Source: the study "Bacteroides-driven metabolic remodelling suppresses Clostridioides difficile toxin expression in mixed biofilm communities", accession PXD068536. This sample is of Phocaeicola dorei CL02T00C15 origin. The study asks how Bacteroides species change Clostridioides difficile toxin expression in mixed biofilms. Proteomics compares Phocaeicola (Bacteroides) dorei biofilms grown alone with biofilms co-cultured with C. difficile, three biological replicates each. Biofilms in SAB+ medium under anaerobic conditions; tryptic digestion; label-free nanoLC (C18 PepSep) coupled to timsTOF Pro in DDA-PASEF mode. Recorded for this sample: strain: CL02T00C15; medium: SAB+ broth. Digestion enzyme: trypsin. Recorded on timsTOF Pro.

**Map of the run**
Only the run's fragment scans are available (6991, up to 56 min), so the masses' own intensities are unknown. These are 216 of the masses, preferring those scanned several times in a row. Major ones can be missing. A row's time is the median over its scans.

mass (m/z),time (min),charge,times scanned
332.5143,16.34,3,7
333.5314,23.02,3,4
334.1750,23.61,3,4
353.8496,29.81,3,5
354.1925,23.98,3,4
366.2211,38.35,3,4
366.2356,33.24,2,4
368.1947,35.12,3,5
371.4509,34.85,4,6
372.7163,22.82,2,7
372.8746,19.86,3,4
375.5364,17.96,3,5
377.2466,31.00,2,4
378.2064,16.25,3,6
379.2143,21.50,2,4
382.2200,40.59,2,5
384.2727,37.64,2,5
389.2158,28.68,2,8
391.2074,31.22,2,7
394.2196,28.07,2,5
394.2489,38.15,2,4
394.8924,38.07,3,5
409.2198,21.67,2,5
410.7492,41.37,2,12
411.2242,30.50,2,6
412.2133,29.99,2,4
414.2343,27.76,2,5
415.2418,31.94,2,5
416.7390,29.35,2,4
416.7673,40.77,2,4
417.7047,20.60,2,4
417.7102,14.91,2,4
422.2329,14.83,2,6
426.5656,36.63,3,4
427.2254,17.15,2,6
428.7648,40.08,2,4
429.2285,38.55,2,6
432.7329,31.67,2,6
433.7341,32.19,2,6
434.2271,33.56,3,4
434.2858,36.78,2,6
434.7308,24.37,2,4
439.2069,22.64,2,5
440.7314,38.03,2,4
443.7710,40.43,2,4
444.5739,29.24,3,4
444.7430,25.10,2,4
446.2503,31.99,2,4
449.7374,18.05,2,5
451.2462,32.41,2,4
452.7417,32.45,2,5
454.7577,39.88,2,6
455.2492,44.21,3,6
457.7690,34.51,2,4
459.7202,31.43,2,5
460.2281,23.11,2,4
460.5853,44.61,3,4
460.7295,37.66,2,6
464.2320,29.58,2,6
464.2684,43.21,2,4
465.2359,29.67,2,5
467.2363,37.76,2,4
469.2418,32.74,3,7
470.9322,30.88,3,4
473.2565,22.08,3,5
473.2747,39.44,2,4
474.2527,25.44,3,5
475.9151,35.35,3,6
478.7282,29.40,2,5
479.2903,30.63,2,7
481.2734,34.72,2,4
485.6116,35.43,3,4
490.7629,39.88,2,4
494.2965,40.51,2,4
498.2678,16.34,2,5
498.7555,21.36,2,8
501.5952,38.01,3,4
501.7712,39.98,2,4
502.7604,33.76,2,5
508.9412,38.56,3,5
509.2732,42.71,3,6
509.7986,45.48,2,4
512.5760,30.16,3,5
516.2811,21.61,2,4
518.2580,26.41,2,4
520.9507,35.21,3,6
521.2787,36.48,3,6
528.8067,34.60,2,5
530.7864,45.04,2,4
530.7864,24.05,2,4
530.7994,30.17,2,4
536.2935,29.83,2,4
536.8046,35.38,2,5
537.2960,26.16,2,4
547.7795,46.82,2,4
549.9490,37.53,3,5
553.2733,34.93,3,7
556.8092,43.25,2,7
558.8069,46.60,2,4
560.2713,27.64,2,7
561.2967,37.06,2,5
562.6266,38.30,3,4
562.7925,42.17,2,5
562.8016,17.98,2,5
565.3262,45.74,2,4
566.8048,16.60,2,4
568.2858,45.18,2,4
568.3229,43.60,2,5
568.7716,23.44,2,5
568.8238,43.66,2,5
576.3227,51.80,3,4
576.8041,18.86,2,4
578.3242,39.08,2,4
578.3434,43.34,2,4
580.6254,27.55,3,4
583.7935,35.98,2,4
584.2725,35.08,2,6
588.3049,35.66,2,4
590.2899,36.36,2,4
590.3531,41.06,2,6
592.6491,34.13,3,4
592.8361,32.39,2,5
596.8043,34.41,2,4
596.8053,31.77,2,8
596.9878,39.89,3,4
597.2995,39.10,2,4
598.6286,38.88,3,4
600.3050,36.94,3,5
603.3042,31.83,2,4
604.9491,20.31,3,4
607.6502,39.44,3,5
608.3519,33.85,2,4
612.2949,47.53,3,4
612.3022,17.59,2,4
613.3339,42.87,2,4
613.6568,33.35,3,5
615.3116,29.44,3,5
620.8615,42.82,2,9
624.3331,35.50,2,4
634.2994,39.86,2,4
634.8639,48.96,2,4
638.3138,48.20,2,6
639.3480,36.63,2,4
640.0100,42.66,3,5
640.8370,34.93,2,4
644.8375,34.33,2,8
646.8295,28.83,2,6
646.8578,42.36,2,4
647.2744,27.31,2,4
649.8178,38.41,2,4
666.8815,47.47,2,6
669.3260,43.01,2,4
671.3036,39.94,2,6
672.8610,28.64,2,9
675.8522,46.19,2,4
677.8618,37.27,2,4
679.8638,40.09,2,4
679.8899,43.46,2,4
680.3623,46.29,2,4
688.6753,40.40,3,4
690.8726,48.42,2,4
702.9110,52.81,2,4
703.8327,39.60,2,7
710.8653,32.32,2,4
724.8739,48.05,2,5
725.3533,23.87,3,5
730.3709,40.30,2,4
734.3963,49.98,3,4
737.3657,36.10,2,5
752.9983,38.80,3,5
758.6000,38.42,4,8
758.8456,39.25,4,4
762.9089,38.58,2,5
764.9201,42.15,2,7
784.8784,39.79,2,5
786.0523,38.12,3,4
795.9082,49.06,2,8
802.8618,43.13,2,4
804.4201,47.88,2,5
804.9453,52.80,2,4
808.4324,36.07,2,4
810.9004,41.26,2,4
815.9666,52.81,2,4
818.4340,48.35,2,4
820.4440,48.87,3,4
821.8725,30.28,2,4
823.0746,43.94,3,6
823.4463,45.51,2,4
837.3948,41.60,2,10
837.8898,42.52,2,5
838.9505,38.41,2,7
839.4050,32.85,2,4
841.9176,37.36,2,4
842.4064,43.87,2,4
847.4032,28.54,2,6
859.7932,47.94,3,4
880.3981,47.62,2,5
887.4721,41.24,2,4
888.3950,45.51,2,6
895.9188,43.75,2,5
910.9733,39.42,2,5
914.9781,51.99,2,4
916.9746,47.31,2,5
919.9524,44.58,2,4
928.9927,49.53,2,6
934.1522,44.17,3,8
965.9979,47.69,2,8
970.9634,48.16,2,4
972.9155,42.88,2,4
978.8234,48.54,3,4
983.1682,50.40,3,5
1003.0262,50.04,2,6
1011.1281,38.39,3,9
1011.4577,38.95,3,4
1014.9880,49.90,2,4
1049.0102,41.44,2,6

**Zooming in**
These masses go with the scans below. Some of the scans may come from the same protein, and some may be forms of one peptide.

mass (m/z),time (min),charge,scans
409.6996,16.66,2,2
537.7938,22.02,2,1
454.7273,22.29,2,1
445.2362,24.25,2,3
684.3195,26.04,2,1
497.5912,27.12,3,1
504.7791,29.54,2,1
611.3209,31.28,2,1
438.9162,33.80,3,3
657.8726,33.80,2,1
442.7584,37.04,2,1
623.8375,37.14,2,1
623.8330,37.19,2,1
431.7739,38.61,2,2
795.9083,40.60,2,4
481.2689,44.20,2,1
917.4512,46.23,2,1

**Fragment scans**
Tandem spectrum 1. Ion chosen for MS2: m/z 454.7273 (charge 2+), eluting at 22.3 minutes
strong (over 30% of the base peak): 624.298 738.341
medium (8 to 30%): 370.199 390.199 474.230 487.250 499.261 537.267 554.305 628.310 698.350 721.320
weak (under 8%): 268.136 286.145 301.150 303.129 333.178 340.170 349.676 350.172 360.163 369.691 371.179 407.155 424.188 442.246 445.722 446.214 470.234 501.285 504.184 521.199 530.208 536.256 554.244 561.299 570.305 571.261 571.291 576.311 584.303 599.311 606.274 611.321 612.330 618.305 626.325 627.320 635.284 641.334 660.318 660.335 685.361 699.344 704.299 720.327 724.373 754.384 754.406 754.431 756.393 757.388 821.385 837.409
Assignments: 333.178 is y3 +DAK; 390.199 is y4 +G; 537.267 is y5 +F; 624.298 is y6 +S; 738.341 is y7 +N; 837.409 is y8 +V; 720.327 is y7-18; 721.320 is y7-17; 445.722 is precursor-18(2+); 446.214 is precursor-17(2+); 301.150 is int. VNS; 407.155 is int. SFGD
Leading candidate: AVNSFGDAK (prob. 99%)
Source protein: Tetratricopeptide repeat protein (CE91St7_09010, A0AA37KDW6)

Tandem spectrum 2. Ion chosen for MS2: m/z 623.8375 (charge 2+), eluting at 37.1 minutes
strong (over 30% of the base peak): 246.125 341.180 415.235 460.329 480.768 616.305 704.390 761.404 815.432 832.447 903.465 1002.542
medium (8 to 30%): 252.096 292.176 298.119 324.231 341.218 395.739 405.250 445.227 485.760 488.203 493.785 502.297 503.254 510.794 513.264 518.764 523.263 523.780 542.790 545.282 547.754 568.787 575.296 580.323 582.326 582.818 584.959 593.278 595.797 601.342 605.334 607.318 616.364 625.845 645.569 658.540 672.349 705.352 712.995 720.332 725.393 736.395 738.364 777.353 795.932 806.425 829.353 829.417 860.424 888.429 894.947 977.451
Assignments: 704.390 is y6; 761.404 is y7 +G; 832.447 is y8 +A; 903.465 is y9 +A; 1002.542 is y10 +V; 415.235 is b4; 672.349 is b7 +AGE
Leading candidate: MIVAAGEDVITK (prob. 99%)
Source protein: AMP-binding protein (RVH45_06615, A0AAE4LRK8)

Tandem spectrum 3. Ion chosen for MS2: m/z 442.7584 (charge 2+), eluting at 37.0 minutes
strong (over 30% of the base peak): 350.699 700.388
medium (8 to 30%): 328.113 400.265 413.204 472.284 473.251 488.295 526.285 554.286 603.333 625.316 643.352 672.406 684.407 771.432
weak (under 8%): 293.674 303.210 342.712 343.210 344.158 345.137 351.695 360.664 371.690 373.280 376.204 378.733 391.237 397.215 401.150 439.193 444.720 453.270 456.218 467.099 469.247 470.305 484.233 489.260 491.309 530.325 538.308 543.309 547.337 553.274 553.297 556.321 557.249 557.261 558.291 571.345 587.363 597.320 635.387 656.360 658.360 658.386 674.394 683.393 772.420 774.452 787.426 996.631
Assignments: 373.280 is y3 +LIK; 603.333 is y5 +DD; 700.388 is y6 +P; 350.699 is y6(2+); 771.432 is y7 +A; 397.215 is b4; 625.316 is b6 +DL; 470.305 is y4-18; 328.113 is int. PDD; 554.286 is int. PDDLI
Leading candidate: IAPDDLIK (prob. 99%)
Source protein: Cys-tRNA(Pro)/Cys-tRNA(Cys) deacylase (ybaK, A0AAX2R3B8)

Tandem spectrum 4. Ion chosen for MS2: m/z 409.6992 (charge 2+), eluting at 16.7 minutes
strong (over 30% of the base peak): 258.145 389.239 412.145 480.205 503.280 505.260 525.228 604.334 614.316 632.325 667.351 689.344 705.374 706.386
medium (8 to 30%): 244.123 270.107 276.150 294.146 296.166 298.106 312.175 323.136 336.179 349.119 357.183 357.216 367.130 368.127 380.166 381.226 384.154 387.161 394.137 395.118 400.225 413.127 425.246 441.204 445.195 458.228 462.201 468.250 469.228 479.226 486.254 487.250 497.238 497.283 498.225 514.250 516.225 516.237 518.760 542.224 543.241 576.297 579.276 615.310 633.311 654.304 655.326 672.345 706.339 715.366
Assignments: 276.150 is y2 +EK; 389.239 is y3 +I; 503.280 is y4 +N; 632.325 is y5 +E; 689.344 is y6 +G; 543.241 is b5; 258.145 is y2-18; 486.254 is y4-17; 614.316 is y5-18; 298.106 is b3-18; 412.145 is b4-18; 413.127 is b4-17; 525.228 is b5-18
Leading candidate: EGENIEK (prob. 99%)
Source protein: Small ribosomal subunit protein bS21 (rpsU, A0A076J0E4)

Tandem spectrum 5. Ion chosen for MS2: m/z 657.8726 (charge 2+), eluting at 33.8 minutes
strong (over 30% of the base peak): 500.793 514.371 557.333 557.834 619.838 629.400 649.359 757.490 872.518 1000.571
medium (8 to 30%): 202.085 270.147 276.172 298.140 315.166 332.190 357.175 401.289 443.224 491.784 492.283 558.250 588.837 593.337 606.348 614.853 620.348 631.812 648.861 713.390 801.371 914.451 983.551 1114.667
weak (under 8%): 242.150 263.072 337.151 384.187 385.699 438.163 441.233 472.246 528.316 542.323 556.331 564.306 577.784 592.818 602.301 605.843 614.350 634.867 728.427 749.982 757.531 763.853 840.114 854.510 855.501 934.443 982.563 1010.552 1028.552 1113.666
Assignments: 401.289 is y3 +ILR; 514.371 is y4 +L; 629.400 is y5 +D; 757.490 is y6 +K; 872.518 is y7 +D; 1000.571 is y8 +Q; 500.793 is y8(2+); 1113.666 is y9 +L; 557.333 is y9(2+); 614.350 is y10(2+) +N; 202.085 is b2 +SN; 315.166 is b3 +L; 443.224 is b4 +Q; 558.250 is b5 +D; 801.371 is b7 +KD; 914.451 is b8 +L; 854.510 is y7-18; 855.501 is y7-17; 982.563 is y8-18; 983.551 is y8-17; 491.784 is y8-18(2+); 492.283 is y8-17(2+); 605.843 is y10-17(2+); 298.140 is b3-17; 648.861 is precursor-18(2+); 649.359 is precursor-17(2+); 242.150 is int. LQ; 357.175 is int. LQD; 557.834 is y9(2+) 13C
Leading candidate: SNLQDKDLILR (prob. 99%)
Source protein: Tetratricopeptide repeat protein (CE91St7_09010, A0AA37KDW6)

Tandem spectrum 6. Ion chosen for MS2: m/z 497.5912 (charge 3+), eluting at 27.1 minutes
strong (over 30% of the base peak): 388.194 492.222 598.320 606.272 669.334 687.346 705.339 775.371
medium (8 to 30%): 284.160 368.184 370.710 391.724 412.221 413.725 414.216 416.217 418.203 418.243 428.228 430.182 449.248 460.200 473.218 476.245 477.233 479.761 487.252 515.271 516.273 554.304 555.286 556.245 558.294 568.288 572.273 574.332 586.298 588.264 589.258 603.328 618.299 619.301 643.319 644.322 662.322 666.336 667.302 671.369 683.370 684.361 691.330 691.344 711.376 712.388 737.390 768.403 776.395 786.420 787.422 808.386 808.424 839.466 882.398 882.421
Assignments: 477.233 is y4; 606.272 is y5 +E; 705.339 is y6 +V; 414.216 is b3 +IHY; 515.271 is b4 +T; 586.298 is b5 +A; 687.346 is b6 +T; 786.420 is b7 +V; 460.200 is y4-17; 588.264 is y5-18; 589.258 is y5-17; 568.288 is b5-18; 669.334 is b6-18; 768.403 is b7-18; 473.218 is int. HYTA
Leading candidate: IHYTATVVENESK (prob. 99%)
Source protein: Cation transporter (DWW04_09305, A0A412ZDB5)

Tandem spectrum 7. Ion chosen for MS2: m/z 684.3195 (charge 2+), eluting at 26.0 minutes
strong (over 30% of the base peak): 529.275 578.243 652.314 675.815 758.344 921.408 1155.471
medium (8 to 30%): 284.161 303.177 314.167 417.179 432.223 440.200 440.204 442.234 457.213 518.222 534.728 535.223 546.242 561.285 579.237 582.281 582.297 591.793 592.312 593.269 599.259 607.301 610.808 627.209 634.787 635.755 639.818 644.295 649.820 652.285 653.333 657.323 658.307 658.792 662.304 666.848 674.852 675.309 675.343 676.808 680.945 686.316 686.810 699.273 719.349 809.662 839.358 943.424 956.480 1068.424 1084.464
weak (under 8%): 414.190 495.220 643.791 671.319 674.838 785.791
Assignments: 303.177 is y2 +QR; 432.223 is y3 +E; 529.275 is y4 +P; 644.295 is y5 +D; 758.344 is y6 +N; 921.408 is y7 +Y; 1068.424 is y8 +M(ox); 534.728 is y8(2+); 1155.471 is y9 +S; 578.243 is y9(2+); 634.787 is y10(2+) +L; 839.358 is b7; 546.242 is y9-64(2+); 652.314 is precursor-64(2+); 675.309 is precursor-18(2+); 675.815 is precursor-17(2+)
Leading candidate: VLSM(ox)YNDPEQR (prob. 99%)
Source protein: Tetratricopeptide repeat protein (CE91St7_09010, A0AA37KDW6)

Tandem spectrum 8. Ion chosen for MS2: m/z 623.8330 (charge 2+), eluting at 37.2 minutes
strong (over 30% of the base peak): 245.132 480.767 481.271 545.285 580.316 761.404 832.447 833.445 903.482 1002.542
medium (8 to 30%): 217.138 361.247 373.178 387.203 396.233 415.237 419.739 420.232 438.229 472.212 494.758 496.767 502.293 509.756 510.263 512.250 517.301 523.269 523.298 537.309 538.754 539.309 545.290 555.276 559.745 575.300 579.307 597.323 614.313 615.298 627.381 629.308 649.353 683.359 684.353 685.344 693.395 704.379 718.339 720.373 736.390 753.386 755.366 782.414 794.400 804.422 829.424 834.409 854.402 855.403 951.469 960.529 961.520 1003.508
The same precursor as scan 2 and at about the same time. Recurring here: that scan's b4, y6, y7, y8, y9 and y10.
Assignments: 361.247 is y3 +ITK; 704.379 is y6 +EDV; 761.404 is y7 +G; 832.447 is y8 +A; 903.482 is y9 +A; 1002.542 is y10 +V; 245.132 is b2 +MI; 415.237 is b4 +VA; 217.138 is a2; 833.445 is y8 13C
Leading candidate: MIVAAGEDVITK (prob. 90%)
Source protein: AMP-binding protein (RVH45_06615, A0AAE4LRK8)

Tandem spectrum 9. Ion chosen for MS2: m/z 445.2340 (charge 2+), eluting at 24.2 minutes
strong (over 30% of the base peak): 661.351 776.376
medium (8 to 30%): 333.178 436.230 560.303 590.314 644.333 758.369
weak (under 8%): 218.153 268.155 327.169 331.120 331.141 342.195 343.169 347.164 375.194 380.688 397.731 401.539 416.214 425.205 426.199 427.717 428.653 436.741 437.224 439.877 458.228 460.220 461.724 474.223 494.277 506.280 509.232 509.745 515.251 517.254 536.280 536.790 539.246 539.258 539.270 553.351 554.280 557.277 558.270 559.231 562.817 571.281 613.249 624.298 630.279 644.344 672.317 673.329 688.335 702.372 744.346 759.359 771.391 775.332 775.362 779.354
Assignments: 218.153 is y2 +AK; 333.178 is y3 +D; 560.303 is y5 +NL; 661.351 is y6 +T; 776.376 is y7 +D; 672.317 is b6; 644.333 is y6-17; 758.369 is y7-18; 759.359 is y7-17; 426.199 is b4-18; 436.230 is precursor-18(2+)
Leading candidate: IDTNLDAK (prob. 98%)
Source protein: Tetratricopeptide repeat protein (CE91St7_09010, A0AA37KDW6)

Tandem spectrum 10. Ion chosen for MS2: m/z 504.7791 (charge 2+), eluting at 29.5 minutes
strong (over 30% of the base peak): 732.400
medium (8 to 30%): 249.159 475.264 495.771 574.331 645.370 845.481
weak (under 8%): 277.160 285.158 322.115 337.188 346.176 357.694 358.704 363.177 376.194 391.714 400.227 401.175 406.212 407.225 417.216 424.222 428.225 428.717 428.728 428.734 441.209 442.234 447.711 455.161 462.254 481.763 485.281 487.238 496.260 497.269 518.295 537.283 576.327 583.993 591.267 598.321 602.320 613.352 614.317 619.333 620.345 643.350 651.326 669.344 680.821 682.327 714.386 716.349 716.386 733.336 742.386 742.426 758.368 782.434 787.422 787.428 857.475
Assignments: 376.194 is y3 +NSR; 475.264 is y4 +V; 574.331 is y5 +V; 645.370 is y6 +A; 732.400 is y7 +S; 845.481 is y8 +L; 277.160 is b2 +YL; 714.386 is y7-18; 357.694 is y7-18(2+); 346.176 is b3-18; 417.216 is b4-18; 249.159 is a2; 495.771 is precursor-18(2+); 496.260 is precursor-17(2+)
Leading candidate: YLSAVVNSR (prob. 99%)
Source protein: AraC family transcriptional regulator (CE91St7_23500, A0A076J4M9)

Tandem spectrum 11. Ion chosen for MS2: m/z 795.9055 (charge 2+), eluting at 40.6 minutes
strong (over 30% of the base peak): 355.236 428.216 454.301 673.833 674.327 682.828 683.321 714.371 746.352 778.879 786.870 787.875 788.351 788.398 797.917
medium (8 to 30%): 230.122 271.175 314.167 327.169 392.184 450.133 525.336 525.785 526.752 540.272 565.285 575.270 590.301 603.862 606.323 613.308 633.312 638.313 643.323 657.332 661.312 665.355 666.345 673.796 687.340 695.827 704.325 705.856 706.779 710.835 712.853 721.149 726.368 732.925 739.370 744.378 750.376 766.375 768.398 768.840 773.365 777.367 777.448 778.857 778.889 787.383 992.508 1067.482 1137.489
Assignments: 575.270 is y5; 788.398 is y7 +NV; 682.828 is y12(2+); 739.370 is y13(2+) +L; 355.236 is b3 +LLQ; 454.301 is b4 +V; 525.336 is b5 +A; 657.332 is y6-17; 673.833 is y12-18(2+); 787.383 is precursor-17(2+)
Leading candidate: LLQVADYNVAEAER (prob. 98%)
Source protein: ATP-dependent Clp protease ATP-binding subunit ClpX (clpX, A0A5C6KFE2)

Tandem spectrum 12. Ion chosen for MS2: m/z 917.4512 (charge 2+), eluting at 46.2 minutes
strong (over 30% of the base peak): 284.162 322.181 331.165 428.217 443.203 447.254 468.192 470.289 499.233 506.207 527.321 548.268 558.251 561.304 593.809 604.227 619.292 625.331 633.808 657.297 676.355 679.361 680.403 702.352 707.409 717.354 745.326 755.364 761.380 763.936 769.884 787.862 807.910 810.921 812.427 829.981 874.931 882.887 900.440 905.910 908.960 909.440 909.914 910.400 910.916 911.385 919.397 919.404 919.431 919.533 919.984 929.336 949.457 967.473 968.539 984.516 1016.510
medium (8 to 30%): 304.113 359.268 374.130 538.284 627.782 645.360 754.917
Assignments: 967.473 is y8; 761.380 is y6-18; 949.457 is y8-18; 702.352 is b6-18
Leading candidate: FLEQTTFTSQEDFIK (prob. 60%); anything else (prob. 40%)
Source protein: AMP-binding protein (RVH45_06615, A0AAE4LRK8), if the peptide is right

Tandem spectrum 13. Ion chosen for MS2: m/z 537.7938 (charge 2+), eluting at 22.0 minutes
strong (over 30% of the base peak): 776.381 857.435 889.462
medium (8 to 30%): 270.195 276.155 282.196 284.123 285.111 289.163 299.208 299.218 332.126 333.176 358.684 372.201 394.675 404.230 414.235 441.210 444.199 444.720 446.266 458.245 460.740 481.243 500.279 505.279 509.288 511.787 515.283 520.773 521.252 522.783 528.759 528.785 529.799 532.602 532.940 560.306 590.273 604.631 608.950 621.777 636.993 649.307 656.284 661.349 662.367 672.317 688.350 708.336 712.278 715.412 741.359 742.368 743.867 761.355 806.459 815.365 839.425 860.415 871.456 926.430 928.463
Compared with scan 9, this peptide measures about 185.12 Da heavier. Shared peaks include that scan's y3, y5, y6 and y7. Shifted by that mass: that scan's b6 to 857.435 (b8 here).
Assignments: 333.176 is y3 +DAK; 446.266 is y4 +L; 560.306 is y5 +N; 661.349 is y6 +T; 776.381 is y7 +D; 889.462 is y8 +I; 509.288 is y9(2+) +K; 299.208 is b3 +GKI; 414.235 is b4 +D; 515.283 is b5 +T; 857.435 is b8 +NLD; 928.463 is b9 +A; 871.456 is y8-18; 500.279 is y9-18(2+); 839.425 is b8-18; 528.785 is precursor-18(2+)
Leading candidate: GKIDTNLDAK (prob. 99%)
Source protein: Tetratricopeptide repeat protein (CE91St7_09010, A0AA37KDW6)

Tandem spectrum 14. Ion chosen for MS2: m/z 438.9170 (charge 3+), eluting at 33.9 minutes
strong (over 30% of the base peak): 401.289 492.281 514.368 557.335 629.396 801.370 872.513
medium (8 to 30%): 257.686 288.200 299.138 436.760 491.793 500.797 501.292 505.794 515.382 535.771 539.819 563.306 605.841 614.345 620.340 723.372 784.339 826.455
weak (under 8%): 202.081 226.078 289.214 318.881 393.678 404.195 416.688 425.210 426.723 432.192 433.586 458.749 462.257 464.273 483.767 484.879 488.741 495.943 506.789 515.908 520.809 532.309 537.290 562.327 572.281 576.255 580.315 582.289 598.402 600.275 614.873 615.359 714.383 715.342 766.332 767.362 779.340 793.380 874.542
The same neutral mass as scan 5, at another charge and at about the same time. Recurring here: that scan's b7, y3, y4, y5, y7, y8(2+), y9(2+) and y10(2+).
Assignments: 288.200 is y2 +LR; 401.289 is y3 +I; 514.368 is y4 +L; 257.686 is y4(2+); 629.396 is y5 +D; 872.513 is y7 +DK; 436.760 is y7(2+); 500.797 is y8(2+) +Q; 557.335 is y9(2+) +L; 614.345 is y10(2+) +N; 202.081 is b2 +SN; 801.370 is b7; 491.793 is y8-18(2+); 492.281 is y8-17(2+); 605.841 is y10-17(2+); 425.210 is b4-18; 784.339 is b7-17
Leading candidate: SNLQDKDLILR (prob. 99%)
Source protein: Tetratricopeptide repeat protein (CE91St7_09010, A0AA37KDW6)

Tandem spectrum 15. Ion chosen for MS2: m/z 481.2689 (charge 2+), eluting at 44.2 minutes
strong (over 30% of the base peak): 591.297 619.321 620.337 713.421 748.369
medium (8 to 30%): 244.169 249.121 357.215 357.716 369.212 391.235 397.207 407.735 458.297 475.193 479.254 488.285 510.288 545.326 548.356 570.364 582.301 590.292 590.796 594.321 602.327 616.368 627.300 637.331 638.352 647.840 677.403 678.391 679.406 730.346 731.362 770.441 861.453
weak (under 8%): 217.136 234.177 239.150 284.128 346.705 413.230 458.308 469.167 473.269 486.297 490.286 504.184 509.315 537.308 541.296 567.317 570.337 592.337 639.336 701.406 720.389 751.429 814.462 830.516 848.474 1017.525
Assignments: 545.326 is y5; 616.368 is y6 +A; 713.421 is y7 +P; 357.215 is y7(2+); 814.462 is y8 +T; 407.735 is y8(2+); 249.121 is b2 +FT
Leading candidate: FTPADILGK (prob. 95%)
Source protein: AMP-binding protein (RVH45_06615, A0AAE4LRK8)

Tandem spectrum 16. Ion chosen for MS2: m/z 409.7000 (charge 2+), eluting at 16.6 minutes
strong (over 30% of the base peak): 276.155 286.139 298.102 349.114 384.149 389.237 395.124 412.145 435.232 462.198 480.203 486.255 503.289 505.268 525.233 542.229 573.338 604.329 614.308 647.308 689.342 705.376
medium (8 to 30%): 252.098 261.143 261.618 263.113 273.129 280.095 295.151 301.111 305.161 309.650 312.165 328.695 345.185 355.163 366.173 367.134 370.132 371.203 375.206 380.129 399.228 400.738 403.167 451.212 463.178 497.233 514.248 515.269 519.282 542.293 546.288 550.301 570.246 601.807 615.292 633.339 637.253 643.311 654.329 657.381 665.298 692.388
Same precursor as scan 4 and at about the same time. Shared peaks include scan 4's y2, y3, y4 and y6.
Assignments: 276.155 is y2 +EK; 389.237 is y3 +I; 503.289 is y4 +N; 689.342 is y6 +GE; 486.255 is y4-17; 614.308 is y5-18; 615.292 is y5-17; 298.102 is b3-18; 412.145 is b4-18; 525.233 is b5-18
Leading candidate: EGENIEK (prob. 95%)
Source protein: Small ribosomal subunit protein bS21 (rpsU, A0A076J0E4)

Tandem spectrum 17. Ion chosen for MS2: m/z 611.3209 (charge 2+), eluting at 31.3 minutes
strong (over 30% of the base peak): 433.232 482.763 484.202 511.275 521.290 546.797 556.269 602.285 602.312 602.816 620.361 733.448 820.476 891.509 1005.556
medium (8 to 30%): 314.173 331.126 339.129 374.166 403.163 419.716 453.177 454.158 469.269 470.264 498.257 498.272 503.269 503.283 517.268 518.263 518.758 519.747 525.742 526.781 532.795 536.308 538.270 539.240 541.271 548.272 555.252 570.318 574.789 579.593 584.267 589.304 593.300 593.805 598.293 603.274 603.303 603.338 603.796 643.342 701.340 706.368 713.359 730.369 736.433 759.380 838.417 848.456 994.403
Assignments: 521.290 is y5; 620.361 is y6 +V; 733.448 is y7 +L; 820.476 is y8 +S; 891.509 is y9 +A; 1005.556 is y10 +N; 503.283 is y10(2+); 331.126 is b3 +TN(deam)N; 602.285 is b6 +ASL; 701.340 is b7 +V; 603.338 is y6-17; 584.267 is b6-18; 602.312 is precursor-18(2+); 602.816 is precursor-17(2+)
Leading candidate: TN(deam)NASLVSSSIK (prob. 95%)
Source protein: Tetratricopeptide repeat protein (CE91St7_09010, A0AA37KDW6)

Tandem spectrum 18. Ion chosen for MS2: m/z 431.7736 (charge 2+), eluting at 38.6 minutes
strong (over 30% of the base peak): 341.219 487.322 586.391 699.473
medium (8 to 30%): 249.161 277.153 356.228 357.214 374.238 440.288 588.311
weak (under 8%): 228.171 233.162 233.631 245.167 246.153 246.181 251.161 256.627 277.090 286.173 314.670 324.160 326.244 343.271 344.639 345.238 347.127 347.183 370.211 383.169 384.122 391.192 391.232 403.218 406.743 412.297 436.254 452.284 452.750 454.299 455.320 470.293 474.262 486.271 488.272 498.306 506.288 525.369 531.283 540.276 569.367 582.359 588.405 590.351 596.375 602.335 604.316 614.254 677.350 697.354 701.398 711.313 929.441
Assignments: 246.181 is y2 +VK; 374.238 is y3 +Q; 487.322 is y4 +I; 586.391 is y5 +V; 699.473 is y6 +L; 277.153 is b2 +YL; 228.171 is y2-18; 356.228 is y3-18; 357.214 is y3-17; 470.293 is y4-17; 569.367 is y5-17; 249.161 is a2; 326.244 is int. LVI; 341.219 is int. VIQ; 440.288 is int. VIQV; 454.299 is int. LVIQ
Leading candidate: YLVIQVK (prob. 99%)
Source protein: Chromosome segregation protein SMC (CE91St7_21040, A0A076J094)

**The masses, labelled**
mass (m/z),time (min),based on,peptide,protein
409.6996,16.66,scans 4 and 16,EGENIEK,rpsU
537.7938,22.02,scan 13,GKIDTNLDAK,Tetratricopeptide repeat protein (A0AA37KDW6)
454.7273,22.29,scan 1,AVNSFGDAK,Tetratricopeptide repeat protein (A0AA37KDW6)
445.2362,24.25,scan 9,IDTNLDAK,Tetratricopeptide repeat protein (A0AA37KDW6)
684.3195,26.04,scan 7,VLSM(ox)YNDPEQR,Tetratricopeptide repeat protein (A0AA37KDW6)
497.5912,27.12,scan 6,IHYTATVVENESK,Cation transporter (A0A412ZDB5)
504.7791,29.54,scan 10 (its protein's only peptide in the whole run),YLSAVVNSR,AraC family transcriptional regulator (A0A076J4M9) (rests on one peptide)
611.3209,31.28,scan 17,TN(deam)NASLVSSSIK,Tetratricopeptide repeat protein (A0AA37KDW6)
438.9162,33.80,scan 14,SNLQDKDLILR,Tetratricopeptide repeat protein (A0AA37KDW6)
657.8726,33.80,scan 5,SNLQDKDLILR,Tetratricopeptide repeat protein (A0AA37KDW6)
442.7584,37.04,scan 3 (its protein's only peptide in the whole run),IAPDDLIK,ybaK (rests on one peptide)
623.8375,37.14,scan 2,MIVAAGEDVITK,AMP-binding protein (A0AAE4LRK8)
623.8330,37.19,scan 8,MIVAAGEDVITK,AMP-binding protein (A0AAE4LRK8)
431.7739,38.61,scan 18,YLVIQVK,Chromosome segregation protein SMC (A0A076J094)
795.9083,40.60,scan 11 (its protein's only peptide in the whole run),LLQVADYNVAEAER,clpX (rests on one peptide)
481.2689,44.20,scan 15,FTPADILGK,AMP-binding protein (A0AAE4LRK8)
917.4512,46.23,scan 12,FLEQTTFTSQEDFIK (uncertain),"AMP-binding protein (A0AAE4LRK8), if the peptide is right"

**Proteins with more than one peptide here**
- Scans 1, 5, 7, 9, 13, 14 and 17: 6 peptides of Tetratricopeptide repeat protein (CE91St7_09010, A0AA37KDW6). These scans cover residues 256-265, 281-302, 470-478 and 520-531 of its 558 residues.
- Scans 2, 8 and 15: 2 peptides of AMP-binding protein (RVH45_06615, A0AAE4LRK8). These scans cover residues 135-146 and 273-281 of its 550 residues. Scan 12 may belong here too.